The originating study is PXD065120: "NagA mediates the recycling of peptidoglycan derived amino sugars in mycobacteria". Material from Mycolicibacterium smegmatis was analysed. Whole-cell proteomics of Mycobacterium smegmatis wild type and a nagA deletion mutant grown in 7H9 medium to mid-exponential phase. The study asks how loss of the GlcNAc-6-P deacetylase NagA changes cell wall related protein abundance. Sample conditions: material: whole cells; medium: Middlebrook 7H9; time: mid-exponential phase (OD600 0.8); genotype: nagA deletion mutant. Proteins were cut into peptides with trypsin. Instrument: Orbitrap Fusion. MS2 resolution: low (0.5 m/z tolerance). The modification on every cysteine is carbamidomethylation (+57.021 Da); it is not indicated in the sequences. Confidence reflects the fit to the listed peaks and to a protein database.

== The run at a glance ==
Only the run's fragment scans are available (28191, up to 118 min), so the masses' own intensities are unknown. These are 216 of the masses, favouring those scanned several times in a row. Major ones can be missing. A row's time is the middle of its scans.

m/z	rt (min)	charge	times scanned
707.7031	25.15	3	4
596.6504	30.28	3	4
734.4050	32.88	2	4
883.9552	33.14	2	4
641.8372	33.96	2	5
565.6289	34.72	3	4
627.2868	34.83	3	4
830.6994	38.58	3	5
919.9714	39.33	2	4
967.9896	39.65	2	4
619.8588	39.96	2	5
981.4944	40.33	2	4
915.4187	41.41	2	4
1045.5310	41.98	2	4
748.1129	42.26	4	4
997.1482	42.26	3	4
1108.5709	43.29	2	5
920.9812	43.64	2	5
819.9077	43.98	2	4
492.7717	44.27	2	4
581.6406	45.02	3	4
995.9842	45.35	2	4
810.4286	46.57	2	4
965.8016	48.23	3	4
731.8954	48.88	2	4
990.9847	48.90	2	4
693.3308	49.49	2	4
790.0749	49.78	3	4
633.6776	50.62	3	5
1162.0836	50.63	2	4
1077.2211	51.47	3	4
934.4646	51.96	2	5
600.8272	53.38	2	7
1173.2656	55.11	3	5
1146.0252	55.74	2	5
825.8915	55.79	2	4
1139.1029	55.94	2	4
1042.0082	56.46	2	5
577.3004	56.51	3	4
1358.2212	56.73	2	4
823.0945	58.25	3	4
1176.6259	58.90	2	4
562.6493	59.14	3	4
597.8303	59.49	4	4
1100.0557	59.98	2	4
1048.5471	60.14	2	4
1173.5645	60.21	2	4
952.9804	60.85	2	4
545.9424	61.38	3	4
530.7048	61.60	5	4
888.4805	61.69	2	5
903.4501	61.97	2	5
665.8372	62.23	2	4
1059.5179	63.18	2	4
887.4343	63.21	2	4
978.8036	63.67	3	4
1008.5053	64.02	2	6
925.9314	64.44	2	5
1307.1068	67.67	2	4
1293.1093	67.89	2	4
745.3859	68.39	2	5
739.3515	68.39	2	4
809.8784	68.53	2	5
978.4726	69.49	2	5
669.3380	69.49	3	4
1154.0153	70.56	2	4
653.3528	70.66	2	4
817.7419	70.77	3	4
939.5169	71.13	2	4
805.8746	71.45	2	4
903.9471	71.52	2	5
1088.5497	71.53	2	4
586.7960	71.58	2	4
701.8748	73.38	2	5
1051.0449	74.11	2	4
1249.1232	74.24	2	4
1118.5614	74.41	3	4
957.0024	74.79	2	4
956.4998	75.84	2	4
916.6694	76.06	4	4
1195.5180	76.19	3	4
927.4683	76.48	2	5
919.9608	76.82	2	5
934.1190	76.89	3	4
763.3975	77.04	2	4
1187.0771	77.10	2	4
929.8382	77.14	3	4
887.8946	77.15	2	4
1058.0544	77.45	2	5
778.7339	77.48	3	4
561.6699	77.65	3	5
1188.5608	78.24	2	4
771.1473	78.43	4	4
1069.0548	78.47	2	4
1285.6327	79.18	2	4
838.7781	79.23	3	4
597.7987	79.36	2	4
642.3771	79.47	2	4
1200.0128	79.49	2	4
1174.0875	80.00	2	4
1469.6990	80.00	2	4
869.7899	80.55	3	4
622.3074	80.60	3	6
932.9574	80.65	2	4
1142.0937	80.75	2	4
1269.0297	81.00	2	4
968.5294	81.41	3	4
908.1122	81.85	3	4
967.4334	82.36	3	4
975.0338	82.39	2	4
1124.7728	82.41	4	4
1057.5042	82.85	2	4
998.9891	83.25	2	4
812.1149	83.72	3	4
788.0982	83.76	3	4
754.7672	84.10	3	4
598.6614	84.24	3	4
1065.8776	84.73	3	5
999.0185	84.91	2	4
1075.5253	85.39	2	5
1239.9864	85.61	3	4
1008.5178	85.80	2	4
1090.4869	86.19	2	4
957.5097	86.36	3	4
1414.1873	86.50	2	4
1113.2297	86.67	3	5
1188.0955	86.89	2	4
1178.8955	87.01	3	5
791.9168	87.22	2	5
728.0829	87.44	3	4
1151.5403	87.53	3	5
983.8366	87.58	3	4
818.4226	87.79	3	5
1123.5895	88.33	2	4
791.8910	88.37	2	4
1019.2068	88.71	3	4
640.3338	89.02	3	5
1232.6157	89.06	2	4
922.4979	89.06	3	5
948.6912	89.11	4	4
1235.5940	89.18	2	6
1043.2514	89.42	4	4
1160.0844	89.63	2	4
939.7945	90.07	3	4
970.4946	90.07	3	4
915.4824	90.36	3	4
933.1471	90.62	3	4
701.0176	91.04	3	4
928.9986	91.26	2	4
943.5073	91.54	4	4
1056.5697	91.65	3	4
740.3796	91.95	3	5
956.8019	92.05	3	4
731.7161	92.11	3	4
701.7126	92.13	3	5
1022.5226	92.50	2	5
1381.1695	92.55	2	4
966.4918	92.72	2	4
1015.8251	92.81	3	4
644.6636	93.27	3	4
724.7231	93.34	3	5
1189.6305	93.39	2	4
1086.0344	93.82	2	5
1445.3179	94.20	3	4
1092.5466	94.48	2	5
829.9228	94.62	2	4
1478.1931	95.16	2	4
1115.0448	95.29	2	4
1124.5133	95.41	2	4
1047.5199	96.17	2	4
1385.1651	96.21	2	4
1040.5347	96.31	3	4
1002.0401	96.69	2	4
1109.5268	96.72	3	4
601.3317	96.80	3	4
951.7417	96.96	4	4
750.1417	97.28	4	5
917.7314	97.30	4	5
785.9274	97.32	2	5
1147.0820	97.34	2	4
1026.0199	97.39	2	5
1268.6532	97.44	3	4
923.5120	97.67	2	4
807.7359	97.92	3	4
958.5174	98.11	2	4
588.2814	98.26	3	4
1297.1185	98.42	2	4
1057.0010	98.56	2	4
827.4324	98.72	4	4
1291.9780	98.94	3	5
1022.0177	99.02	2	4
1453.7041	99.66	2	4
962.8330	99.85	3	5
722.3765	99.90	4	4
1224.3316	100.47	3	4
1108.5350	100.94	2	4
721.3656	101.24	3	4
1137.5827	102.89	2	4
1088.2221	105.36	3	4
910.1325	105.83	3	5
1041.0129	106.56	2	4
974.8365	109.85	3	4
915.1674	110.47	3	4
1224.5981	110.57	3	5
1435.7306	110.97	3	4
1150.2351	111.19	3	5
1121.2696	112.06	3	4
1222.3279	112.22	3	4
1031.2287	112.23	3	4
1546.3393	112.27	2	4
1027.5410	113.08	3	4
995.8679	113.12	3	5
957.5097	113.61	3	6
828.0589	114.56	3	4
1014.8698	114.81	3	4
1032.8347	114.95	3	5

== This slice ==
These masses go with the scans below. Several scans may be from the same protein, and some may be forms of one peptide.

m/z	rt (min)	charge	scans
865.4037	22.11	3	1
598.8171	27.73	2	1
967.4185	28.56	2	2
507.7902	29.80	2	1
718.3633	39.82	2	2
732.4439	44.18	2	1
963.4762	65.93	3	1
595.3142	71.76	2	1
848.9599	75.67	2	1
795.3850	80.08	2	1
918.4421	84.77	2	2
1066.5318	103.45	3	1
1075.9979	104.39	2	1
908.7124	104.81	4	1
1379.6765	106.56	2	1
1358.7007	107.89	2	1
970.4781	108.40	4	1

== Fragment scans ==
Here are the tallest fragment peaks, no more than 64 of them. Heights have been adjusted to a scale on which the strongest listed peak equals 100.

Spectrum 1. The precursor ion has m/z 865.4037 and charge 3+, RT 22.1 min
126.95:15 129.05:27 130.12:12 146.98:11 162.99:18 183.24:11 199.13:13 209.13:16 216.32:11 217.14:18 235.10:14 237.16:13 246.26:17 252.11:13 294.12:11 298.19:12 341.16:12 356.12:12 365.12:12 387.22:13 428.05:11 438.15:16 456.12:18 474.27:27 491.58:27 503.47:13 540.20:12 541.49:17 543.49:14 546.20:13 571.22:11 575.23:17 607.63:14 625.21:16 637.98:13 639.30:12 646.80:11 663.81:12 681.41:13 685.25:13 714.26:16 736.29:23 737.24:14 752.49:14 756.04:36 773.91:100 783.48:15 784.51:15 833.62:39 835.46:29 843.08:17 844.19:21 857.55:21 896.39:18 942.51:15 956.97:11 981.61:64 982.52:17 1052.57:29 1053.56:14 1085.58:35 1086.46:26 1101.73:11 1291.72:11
Plausible peptides: {"EADASKPSQADADQQAPTAHAEEVK": "probable, 90%"}
From: Putative proline/betaine transporter (MSMEI_1441, I7G5Q6)
Matched peaks:
mz,ion
183.24,b2-H2O
246.26,y2
298.19,b3-H2O
387.22,b4
474.27,b5
575.23,y5
681.41,b7-H2O
783.48,y7
981.61,y9
982.52,y9 iso1
1052.57,y10
1053.56,y10 iso1
1101.73,b22-H2O(2+)
1291.72,y12-NH3

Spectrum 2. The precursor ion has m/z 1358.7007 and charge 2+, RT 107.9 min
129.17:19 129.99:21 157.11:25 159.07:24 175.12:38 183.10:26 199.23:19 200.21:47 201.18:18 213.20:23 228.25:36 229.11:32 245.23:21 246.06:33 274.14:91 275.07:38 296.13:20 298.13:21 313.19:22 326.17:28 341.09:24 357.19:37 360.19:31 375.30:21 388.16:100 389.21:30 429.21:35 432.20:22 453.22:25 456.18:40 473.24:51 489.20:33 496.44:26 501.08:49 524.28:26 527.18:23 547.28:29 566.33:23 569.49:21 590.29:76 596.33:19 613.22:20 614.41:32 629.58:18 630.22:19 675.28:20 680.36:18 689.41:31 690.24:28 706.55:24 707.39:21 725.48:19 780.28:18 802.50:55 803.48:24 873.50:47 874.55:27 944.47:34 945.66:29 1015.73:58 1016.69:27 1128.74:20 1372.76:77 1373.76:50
Plausible peptides: {"SWNIEPDLSNSTPFLAAALVTGGTVR": "secure, 99%"}
From: 3-phosphoshikimate 1-carboxyvinyltransferase (aroA, I7FZ07)
Matched peaks:
mz,ion
157.11,y1-H2O
159.07,imm W
175.12,y1
246.06,a2
274.14,y2 or b2
357.19,y3-H2O
360.19,a3
375.30,y3
388.16,b3
389.21,b3 iso1
432.20,y4
473.24,a4
489.20,y5
590.29,y6
613.22,b5-NH3
630.22,b5
689.41,y7
802.50,y8
803.48,y8 iso1
873.50,y9
874.55,y9 iso1
944.47,y10
1015.73,y11
1016.69,y11 iso1
1128.74,y12
1372.76,y14
1373.76,y14 iso1

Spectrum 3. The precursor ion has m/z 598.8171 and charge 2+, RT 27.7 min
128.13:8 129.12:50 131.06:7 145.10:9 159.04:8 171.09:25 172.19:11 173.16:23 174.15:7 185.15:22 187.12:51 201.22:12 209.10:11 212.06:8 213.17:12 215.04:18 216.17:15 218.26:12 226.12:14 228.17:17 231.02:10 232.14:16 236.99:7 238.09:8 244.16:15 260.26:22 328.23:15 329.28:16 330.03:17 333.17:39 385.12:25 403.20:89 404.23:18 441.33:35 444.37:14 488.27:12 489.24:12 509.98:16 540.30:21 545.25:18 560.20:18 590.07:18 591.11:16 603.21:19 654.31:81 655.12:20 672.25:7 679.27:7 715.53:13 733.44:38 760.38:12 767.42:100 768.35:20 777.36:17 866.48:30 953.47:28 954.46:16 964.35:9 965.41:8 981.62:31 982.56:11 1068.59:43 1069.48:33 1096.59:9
Plausible peptides: {"KDGYTSTVLGR": "probable, 90%"}
From: DNA polymerase I (polA, I7G3P9)
Matched peaks:
mz,ion
215.04,y2-NH3
226.12,b2-H2O
232.14,y2
244.16,b2
328.23,y3-NH3
444.37,y4
545.25,y5
590.07,prec-H2O(2+)
733.44,y7
953.47,y9
954.46,y9 iso1
1068.59,y10
1069.48,y10 iso1

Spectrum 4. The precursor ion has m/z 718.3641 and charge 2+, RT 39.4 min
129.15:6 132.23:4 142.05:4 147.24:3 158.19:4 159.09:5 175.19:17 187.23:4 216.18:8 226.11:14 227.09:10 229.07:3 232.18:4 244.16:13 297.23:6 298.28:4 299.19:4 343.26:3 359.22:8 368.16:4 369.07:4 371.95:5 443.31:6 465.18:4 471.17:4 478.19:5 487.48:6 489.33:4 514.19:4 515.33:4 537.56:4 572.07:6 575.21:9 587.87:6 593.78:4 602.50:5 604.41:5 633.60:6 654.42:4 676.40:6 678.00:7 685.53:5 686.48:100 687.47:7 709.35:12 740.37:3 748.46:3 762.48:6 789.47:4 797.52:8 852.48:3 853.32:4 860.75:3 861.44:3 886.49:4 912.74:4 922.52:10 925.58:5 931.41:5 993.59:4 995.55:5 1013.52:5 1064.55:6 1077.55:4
Plausible peptides: {"SRDTDLM[+15.9949]IEAIR": "secure, 99%"}
From: 3-phosphoshikimate 1-carboxyvinyltransferase (aroA, I7FZ07)
Matched peaks:
mz,ion
158.19,y1-NH3
175.19,y1
216.18,a2
226.11,b2-H2O
244.16,b2
359.22,b3 or y3
443.31,b4-NH3
575.21,b5
709.35,prec-H2O(2+)
748.46,y6
861.44,y7
931.41,b8-NH3

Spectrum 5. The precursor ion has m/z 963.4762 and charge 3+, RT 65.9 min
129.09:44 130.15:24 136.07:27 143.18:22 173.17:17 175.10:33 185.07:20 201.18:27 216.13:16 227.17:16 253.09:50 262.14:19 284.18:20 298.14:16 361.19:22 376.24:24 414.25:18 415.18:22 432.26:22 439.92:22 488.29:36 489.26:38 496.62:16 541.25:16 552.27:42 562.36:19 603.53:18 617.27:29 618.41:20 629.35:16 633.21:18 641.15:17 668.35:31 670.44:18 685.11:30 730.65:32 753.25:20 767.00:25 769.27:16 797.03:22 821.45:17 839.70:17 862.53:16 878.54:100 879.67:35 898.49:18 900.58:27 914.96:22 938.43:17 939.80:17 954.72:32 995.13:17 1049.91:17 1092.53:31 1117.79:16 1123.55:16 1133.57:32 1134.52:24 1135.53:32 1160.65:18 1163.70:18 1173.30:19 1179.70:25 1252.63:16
Plausible peptides: {"DHLDAPNVNM[+15.9949]VTCGGQATIPIVHAVSR": "secure, 99%"}
From: Acetaldehyde dehydrogenase 2 (mhpF, A0R4S7)
Matched peaks:
mz,ion
175.10,y1
253.09,b2
262.14,y2
361.19,y3
414.25,y4-H2O
415.18,y4-NH3
432.26,y4
439.92,y8(2+)
552.27,b5
562.36,b10(2+)
668.35,y6
862.53,b8
878.54,y8
879.67,y8 iso1
1092.53,y10
1123.55,b10
1160.65,b22(2+)
1163.70,y11

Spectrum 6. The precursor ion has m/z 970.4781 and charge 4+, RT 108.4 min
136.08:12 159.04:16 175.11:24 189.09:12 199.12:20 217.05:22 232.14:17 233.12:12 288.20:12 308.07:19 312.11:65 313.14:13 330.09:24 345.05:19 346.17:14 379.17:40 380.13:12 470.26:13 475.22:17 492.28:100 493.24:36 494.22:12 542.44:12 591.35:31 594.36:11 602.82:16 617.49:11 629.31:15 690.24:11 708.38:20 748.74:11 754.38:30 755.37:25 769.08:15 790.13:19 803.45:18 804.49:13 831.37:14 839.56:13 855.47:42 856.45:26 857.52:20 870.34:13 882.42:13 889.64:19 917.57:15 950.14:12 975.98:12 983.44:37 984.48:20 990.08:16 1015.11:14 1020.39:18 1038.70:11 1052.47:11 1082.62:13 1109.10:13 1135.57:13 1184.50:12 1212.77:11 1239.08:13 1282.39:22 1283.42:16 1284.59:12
Plausible peptides: {"DTIFCAIPEGADHDAITQSIKDVVAEVQTYVPGYR": "probable, 90%"}
From: Acetaldehyde dehydrogenase 2 (mhpF, A0R4S7)
Matched peaks:
mz,ion
136.08,imm Y
175.11,y1
189.09,a2
199.12,b2-H2O
217.05,b2
312.11,b3-H2O
330.09,b3
475.22,y4-NH3
492.28,y4
493.24,y4 iso1
591.35,y5
690.24,b6-H2O
708.38,b6
754.38,y6
803.45,b7-H2O
855.47,y7
856.45,y7 iso1
983.44,y8
984.48,y8 iso1
1082.62,y9

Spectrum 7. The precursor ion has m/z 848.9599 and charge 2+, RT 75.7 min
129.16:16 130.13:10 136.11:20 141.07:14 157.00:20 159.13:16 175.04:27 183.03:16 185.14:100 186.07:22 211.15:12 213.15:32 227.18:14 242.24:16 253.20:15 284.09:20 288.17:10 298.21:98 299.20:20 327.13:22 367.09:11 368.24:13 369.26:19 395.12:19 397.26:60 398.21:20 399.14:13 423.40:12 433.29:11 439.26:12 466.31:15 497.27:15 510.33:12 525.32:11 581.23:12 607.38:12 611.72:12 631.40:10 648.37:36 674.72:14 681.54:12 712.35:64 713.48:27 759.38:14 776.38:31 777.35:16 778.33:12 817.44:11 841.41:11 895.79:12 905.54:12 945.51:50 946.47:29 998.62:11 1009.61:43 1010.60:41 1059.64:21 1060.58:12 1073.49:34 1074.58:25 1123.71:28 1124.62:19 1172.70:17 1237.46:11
Plausible peptides: {"AIIVLNPAEPPM[+15.9949]IM[+15.9949]R": "secure, 99%"}
From: Acetaldehyde dehydrogenase 2 (mhpF, A0R4S7)
Matched peaks:
mz,ion
157.00,y1-H2O or a2
175.04,y1
185.14,b2
298.21,b3
369.26,a4
397.26,b4
398.21,b4 iso1
510.33,b5
607.38,b6-NH3
759.38,y6-NH3
776.38,y6
777.35,y6 iso1
905.54,y7
1073.49,y9
1074.58,y9 iso1

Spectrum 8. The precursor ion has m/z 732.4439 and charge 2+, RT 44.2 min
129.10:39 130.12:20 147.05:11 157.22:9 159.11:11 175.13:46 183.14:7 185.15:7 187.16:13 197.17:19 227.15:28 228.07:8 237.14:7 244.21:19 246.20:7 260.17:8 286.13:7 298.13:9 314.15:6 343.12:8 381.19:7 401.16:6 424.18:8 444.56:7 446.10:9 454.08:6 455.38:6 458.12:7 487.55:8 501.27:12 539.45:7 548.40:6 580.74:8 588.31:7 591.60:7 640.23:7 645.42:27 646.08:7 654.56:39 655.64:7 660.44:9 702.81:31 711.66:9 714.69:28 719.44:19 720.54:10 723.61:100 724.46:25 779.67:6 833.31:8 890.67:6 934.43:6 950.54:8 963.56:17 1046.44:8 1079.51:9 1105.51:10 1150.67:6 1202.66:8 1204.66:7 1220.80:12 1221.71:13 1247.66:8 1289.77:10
Plausible peptides: {"SRPIAPLLDGLRR": "probable, 90%"}
From: 3-phosphoshikimate 1-carboxyvinyltransferase (aroA, I7FZ07)
Matched peaks:
mz,ion
175.13,y1
227.15,b2-NH3
244.21,b2
314.15,y2-NH3
501.27,y4
645.42,b12(2+)
723.61,prec-H2O(2+)
963.56,b9
1202.66,y11-H2O
1220.80,y11
1289.77,b12

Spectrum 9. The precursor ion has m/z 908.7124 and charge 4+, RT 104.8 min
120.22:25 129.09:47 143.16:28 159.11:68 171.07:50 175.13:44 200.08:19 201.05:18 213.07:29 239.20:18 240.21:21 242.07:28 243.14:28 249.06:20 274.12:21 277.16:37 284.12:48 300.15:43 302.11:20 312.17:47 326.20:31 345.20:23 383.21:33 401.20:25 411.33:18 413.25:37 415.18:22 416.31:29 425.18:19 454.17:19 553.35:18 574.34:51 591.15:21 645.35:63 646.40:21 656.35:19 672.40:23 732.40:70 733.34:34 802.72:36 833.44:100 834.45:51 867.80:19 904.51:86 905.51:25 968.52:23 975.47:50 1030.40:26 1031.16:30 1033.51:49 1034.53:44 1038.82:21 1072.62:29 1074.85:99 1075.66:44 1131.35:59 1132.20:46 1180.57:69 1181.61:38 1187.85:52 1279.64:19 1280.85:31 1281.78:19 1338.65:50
Plausible peptides: {"LGLETSAEGVDWLLAQSEKPDLVFEATSAYVHR": "secure, 99%"}
From: Acetaldehyde dehydrogenase 2 (mhpF, A0R4S7)
Matched peaks:
mz,ion
120.22,imm F
143.16,a2
159.11,imm W
171.07,b2
175.13,y1
284.12,b3
312.17,y2
401.20,b8(2+)
411.33,y3
413.25,b4
574.34,y4
645.35,y5
646.40,y5 iso1
672.40,b7
732.40,y6
733.34,y6 iso1
833.44,y7
834.45,y7 iso1
904.51,y8
905.51,y8 iso1
975.47,y17(2+)
1033.51,y9
1072.62,b11
1074.85,y19(2+)
1131.35,y20(2+)
1180.57,y10
1181.61,y10 iso1
1187.85,y21(2+)
1279.64,y11
1280.85,y22(2+)
1338.65,y23(2+)

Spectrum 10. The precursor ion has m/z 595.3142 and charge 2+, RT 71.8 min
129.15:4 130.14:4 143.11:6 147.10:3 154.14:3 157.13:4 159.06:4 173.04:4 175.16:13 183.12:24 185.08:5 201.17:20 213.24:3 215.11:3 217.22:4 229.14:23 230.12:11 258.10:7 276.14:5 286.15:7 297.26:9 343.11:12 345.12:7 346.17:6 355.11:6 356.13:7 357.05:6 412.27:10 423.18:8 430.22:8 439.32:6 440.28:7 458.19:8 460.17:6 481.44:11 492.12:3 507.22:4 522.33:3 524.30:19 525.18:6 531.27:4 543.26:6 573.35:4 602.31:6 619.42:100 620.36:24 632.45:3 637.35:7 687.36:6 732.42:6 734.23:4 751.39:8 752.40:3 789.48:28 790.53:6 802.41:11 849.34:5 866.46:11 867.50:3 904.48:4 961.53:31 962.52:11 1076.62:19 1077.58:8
Plausible peptides: {"LDGDGLPFTVR": "secure, 99%"}
From: 3-phosphoshikimate 1-carboxyvinyltransferase (aroA, I7FZ07)
Matched peaks:
mz,ion
157.13,y1-H2O
175.16,y1
201.17,a2
229.14,b2
258.10,a3
286.15,b3
430.22,a5
440.28,b5-H2O
458.19,b5
481.44,y9(2+)
522.33,y4
543.26,a6
602.31,y5-NH3
619.42,y5
620.36,y5 iso1
732.42,y6
789.48,y7
790.53,y7 iso1
904.48,y8
961.53,y9
962.52,y9 iso1
1076.62,y10
1077.58,y10 iso1

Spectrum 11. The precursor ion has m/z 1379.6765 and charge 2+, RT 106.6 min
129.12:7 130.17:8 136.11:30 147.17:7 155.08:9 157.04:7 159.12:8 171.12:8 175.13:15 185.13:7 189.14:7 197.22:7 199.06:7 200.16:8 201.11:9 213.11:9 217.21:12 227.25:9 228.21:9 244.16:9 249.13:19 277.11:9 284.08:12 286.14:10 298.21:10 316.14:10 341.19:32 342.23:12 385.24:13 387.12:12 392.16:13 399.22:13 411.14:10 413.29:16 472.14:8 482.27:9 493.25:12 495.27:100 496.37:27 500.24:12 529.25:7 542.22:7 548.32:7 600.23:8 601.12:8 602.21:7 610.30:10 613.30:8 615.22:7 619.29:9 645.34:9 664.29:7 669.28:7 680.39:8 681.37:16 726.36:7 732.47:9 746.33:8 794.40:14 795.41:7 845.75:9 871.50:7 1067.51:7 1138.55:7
Plausible peptides: {"YIDTSTLTPEDEAALASWLADPGPPK": "probable, 90%"}
From: DNA polymerase I (polA, I7G3P9)
Matched peaks:
mz,ion
129.12,y1-H2O
147.17,y1
159.12,imm W
244.16,y2
249.13,a2
277.11,b2
341.19,y3
392.16,b3
493.25,b4
495.27,y5
496.37,y5 iso1
610.30,y6
681.37,y7 or b6
794.40,b7 or y8
1067.51,y10
1138.55,y11

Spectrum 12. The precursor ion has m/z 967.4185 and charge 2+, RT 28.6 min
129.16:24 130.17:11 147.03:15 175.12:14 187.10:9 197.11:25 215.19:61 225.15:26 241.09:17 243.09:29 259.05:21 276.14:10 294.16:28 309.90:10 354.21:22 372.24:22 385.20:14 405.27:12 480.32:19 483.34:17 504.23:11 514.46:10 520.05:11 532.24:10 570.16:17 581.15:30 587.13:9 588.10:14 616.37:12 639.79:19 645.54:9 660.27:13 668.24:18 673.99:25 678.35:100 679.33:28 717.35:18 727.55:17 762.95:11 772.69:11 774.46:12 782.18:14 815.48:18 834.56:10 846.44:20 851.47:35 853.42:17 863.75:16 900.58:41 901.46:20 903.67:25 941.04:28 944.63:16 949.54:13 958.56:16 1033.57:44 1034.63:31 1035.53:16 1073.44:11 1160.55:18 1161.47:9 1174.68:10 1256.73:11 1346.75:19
Plausible peptides: {"ELEESGESEEHPTGEFK": "secure, 99%"}
From: Putative proline/betaine transporter (MSMEI_1441, I7G5Q6)
Matched peaks:
mz,ion
129.16,y1-H2O
147.03,y1
215.19,a2
225.15,b2-H2O
243.09,b2
276.14,y2-H2O
294.16,y2
354.21,b3-H2O
372.24,b3
405.27,y3-H2O
480.32,y4
483.34,b4-H2O
570.16,b5-H2O
581.15,y5 or y10(2+)
588.10,b5
645.54,y11(2+) or b6
660.27,y6-H2O
673.99,y12(2+)
678.35,y6
679.33,y6 iso1
717.35,y13(2+)
774.46,b7
782.18,y14(2+)
815.48,y7
846.44,y15(2+)
944.63,y8
958.56,prec-H2O(2+)
1073.44,y9
1160.55,y10
1161.47,y10 iso1
1346.75,y12

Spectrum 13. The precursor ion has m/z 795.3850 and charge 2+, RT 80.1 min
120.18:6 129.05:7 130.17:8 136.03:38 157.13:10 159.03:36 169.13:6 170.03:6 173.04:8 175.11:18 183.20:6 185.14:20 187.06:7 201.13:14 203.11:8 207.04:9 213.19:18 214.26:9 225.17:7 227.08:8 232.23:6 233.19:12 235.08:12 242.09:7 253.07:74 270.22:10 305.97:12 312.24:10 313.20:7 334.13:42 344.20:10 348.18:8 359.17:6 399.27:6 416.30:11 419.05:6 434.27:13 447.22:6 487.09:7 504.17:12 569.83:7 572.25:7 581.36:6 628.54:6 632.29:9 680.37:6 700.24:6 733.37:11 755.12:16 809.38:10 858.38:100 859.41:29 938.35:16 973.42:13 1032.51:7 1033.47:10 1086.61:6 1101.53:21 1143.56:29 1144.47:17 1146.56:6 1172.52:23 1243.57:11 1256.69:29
Plausible peptides: {"WM[+15.9949]IGIDPESEGLAR": "secure, 99%"}
From: Acetaldehyde dehydrogenase 2 (mhpF, A0R4S7)
Matched peaks:
mz,ion
157.13,y1-H2O
175.11,y1
334.13,b2
359.17,y3
399.27,y4-NH3
416.30,y4
447.22,b3
504.17,b4
572.25,y11(2+)
632.29,y6
858.38,y8
859.41,y8 iso1
973.42,y9
1086.61,y10
1143.56,y11
1144.47,y11 iso1
1146.56,a10
1256.69,y12

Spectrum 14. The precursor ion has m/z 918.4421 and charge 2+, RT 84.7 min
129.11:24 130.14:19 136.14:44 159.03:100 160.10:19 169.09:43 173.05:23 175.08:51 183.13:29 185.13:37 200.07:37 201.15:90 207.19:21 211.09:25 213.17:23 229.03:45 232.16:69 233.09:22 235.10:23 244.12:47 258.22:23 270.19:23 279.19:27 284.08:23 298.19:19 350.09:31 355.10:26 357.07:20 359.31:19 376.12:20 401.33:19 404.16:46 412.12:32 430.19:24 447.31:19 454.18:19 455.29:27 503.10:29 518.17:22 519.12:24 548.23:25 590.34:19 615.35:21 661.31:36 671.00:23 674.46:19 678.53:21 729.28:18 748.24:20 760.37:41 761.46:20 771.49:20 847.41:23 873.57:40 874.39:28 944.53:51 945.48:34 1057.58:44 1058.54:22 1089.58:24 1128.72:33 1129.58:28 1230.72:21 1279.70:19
Plausible peptides: {"AYDADATALAIVAADGDGR": "secure, 99%"}
From: DNA polymerase I (polA, I7G3P9)
Matched peaks:
mz,ion
136.14,imm Y
175.08,y1
207.19,a2
232.16,y2
235.10,b2
350.09,b3
404.16,y4
518.17,b5-H2O
519.12,y5
590.34,y6
615.35,y13(2+)
661.31,y7
760.37,y8
761.46,y8 iso1
873.57,y9
944.53,y10
945.48,y10 iso1
1057.58,y11
1128.72,y12
1129.58,y12 iso1

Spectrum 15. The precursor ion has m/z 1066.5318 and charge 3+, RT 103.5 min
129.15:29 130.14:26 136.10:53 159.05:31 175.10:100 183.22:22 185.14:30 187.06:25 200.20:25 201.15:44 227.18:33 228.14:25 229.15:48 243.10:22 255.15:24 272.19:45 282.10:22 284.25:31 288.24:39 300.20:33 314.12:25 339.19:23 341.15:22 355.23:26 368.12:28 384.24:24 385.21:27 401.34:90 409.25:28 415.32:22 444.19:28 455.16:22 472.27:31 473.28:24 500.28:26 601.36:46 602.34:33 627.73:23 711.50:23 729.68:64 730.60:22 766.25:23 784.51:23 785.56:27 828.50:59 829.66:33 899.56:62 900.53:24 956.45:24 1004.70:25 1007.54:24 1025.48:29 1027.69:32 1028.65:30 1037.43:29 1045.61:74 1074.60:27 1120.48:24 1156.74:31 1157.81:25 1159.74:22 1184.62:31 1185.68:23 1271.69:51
Plausible peptides: {"AETPEQQQLSLLDDSDGVDEQAVQTVILR": "secure, 99%"}
From: DNA polymerase I (polA, I7G3P9)
Matched peaks:
mz,ion
175.10,y1
201.15,b2
288.24,y2
401.34,y3
500.28,a5 or y4
601.36,y5
711.50,y6-H2O
729.68,y6
730.60,y6 iso1
784.51,b7
828.50,y7 or b15(2+)
899.56,y8
900.53,y8 iso1
1007.54,b9-H2O
1025.48,b9
1027.69,y9
1156.74,y10
1157.81,y10 iso1
1271.69,y11

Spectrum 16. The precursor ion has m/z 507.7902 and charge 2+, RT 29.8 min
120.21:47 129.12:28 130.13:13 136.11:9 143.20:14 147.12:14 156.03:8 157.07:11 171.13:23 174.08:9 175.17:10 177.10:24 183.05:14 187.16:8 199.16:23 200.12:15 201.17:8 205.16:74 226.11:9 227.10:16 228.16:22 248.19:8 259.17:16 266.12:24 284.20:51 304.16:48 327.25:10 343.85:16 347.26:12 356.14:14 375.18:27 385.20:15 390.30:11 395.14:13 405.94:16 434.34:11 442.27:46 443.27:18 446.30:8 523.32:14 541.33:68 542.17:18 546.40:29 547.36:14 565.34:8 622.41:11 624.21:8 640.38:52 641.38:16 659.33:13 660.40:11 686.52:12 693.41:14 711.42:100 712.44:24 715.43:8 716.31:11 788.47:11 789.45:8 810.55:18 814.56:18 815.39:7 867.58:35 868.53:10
Plausible peptides: {"FGVAVVGTHK": "secure, 99%"}
From: DNA polymerase I (polA, I7G3P9)
Matched peaks:
mz,ion
129.12,y1-H2O
147.12,y1
177.10,a2
187.16,b2-H2O
205.16,b2
284.20,y2
304.16,b3
347.26,a4
375.18,b4
385.20,y3
405.94,y8(2+)
434.34,y9(2+)
442.27,y4
443.27,y4 iso1
523.32,y5-H2O
541.33,y5
542.17,y5 iso1
622.41,y6-H2O
640.38,y6
641.38,y6 iso1
693.41,y7-H2O
711.42,y7
712.44,y7 iso1
810.55,y8
867.58,y9

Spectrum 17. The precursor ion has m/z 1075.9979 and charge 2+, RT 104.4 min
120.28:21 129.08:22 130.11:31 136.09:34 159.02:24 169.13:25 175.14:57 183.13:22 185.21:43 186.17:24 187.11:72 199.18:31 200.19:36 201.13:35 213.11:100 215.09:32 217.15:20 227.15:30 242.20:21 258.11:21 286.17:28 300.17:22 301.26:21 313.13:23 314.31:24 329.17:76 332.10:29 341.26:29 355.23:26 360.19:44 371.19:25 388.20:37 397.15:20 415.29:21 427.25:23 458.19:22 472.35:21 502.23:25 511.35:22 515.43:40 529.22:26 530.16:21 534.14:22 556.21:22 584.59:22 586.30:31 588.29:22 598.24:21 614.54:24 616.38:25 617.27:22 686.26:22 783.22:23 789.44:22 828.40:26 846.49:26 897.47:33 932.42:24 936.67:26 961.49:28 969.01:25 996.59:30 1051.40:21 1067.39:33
Plausible peptides: {"TLPDFPSM[+15.9949]WVDM[+15.9949]LAGEPGR": "secure, 99%"}
From: 3-phosphoshikimate 1-carboxyvinyltransferase (aroA, I7FZ07)
Matched peaks:
mz,ion
159.02,imm W
175.14,y1
187.11,a2
215.09,b2
329.17,y3
427.25,b4
458.19,y4
515.43,y5
556.21,b5-H2O
586.30,y6
789.44,y14(2+)
828.40,y8-H2O
846.49,y8
961.49,y9
969.01,y17(2+)
1067.39,prec-H2O(2+)

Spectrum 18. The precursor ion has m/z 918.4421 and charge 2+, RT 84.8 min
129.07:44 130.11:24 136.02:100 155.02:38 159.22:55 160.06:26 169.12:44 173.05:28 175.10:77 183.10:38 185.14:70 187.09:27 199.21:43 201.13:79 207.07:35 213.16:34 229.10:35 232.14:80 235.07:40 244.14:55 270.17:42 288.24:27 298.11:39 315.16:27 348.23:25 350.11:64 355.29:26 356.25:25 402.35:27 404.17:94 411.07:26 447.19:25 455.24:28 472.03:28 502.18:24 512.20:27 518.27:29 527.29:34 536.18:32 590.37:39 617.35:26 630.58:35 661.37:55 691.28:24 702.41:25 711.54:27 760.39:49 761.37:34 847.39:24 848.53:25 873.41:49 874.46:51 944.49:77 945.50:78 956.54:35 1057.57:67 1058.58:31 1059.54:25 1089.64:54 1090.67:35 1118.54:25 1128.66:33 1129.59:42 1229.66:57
Same precursor as scan 14 and at about the same time. Recurring here: scan 14's y4, y6, y7, y8, y9, y10, y11 and y12.
Plausible peptides: {"AYDADATALAIVAADGDGR": "secure, 99%"}
From: DNA polymerase I (polA, I7G3P9)
Matched peaks:
mz,ion
136.02,imm Y
175.10,y1
207.07,a2
232.14,y2
235.07,b2
350.11,b3
404.17,y4
502.18,y5-NH3
518.27,b5-H2O
536.18,b5
590.37,y6
661.37,y7
691.28,b7-NH3
760.39,y8
873.41,y9
944.49,y10
1057.57,y11
1058.58,y11 iso1
1128.66,y12
1229.66,y13

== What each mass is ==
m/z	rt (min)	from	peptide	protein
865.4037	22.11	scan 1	EADASKPSQADADQQAPTAHAEEVK	Putative proline/betaine transporter (I7G5Q6)
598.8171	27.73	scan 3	KDGYTSTVLGR	polA
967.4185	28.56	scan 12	ELEESGESEEHPTGEFK	Putative proline/betaine transporter (I7G5Q6)
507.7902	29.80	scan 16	FGVAVVGTHK	polA
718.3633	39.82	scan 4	SRDTDLM[+15.9949]IEAIR	aroA
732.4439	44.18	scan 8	SRPIAPLLDGLRR	aroA
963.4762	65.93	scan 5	DHLDAPNVNM[+15.9949]VTCGGQATIPIVHAVSR	mhpF
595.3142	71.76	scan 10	LDGDGLPFTVR	aroA
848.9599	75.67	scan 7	AIIVLNPAEPPM[+15.9949]IM[+15.9949]R	mhpF
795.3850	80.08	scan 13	WM[+15.9949]IGIDPESEGLAR	mhpF
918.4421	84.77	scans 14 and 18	AYDADATALAIVAADGDGR	polA
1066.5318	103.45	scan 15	AETPEQQQLSLLDDSDGVDEQAVQTVILR	polA
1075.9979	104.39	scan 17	TLPDFPSM[+15.9949]WVDM[+15.9949]LAGEPGR	aroA
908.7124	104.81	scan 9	LGLETSAEGVDWLLAQSEKPDLVFEATSAYVHR	mhpF
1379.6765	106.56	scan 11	YIDTSTLTPEDEAALASWLADPGPPK	polA
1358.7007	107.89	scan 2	SWNIEPDLSNSTPFLAAALVTGGTVR	aroA
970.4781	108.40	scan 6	DTIFCAIPEGADHDAITQSIKDVVAEVQTYVPGYR	mhpF

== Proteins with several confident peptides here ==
- Scans 1 and 12: 2 peptides of Putative proline/betaine transporter (MSMEI_1441, I7G5Q6). These scans cover residues 23-47 and 258-274 of its 493 residues.
- Scans 2, 4, 8, 10 and 17: 5 peptides of 3-phosphoshikimate 1-carboxyvinyltransferase (aroA, I7FZ07). These scans cover residues 65-76, 139-151, 156-166, 249-274 and 427-445 of its 449 residues.
- Scans 3, 11, 14, 15, 16 and 18: 5 peptides of DNA polymerase I (polA, I7G3P9). These scans cover residues 343-397, 453-481 and 790-800 of its 908 residues.
- Scans 5, 6, 7, 9 and 13: 5 peptides of Acetaldehyde dehydrogenase 2 (mhpF, A0R4S7). These scans cover residues 33-46, 50-82, 115-141 and 189-238 of its 307 residues.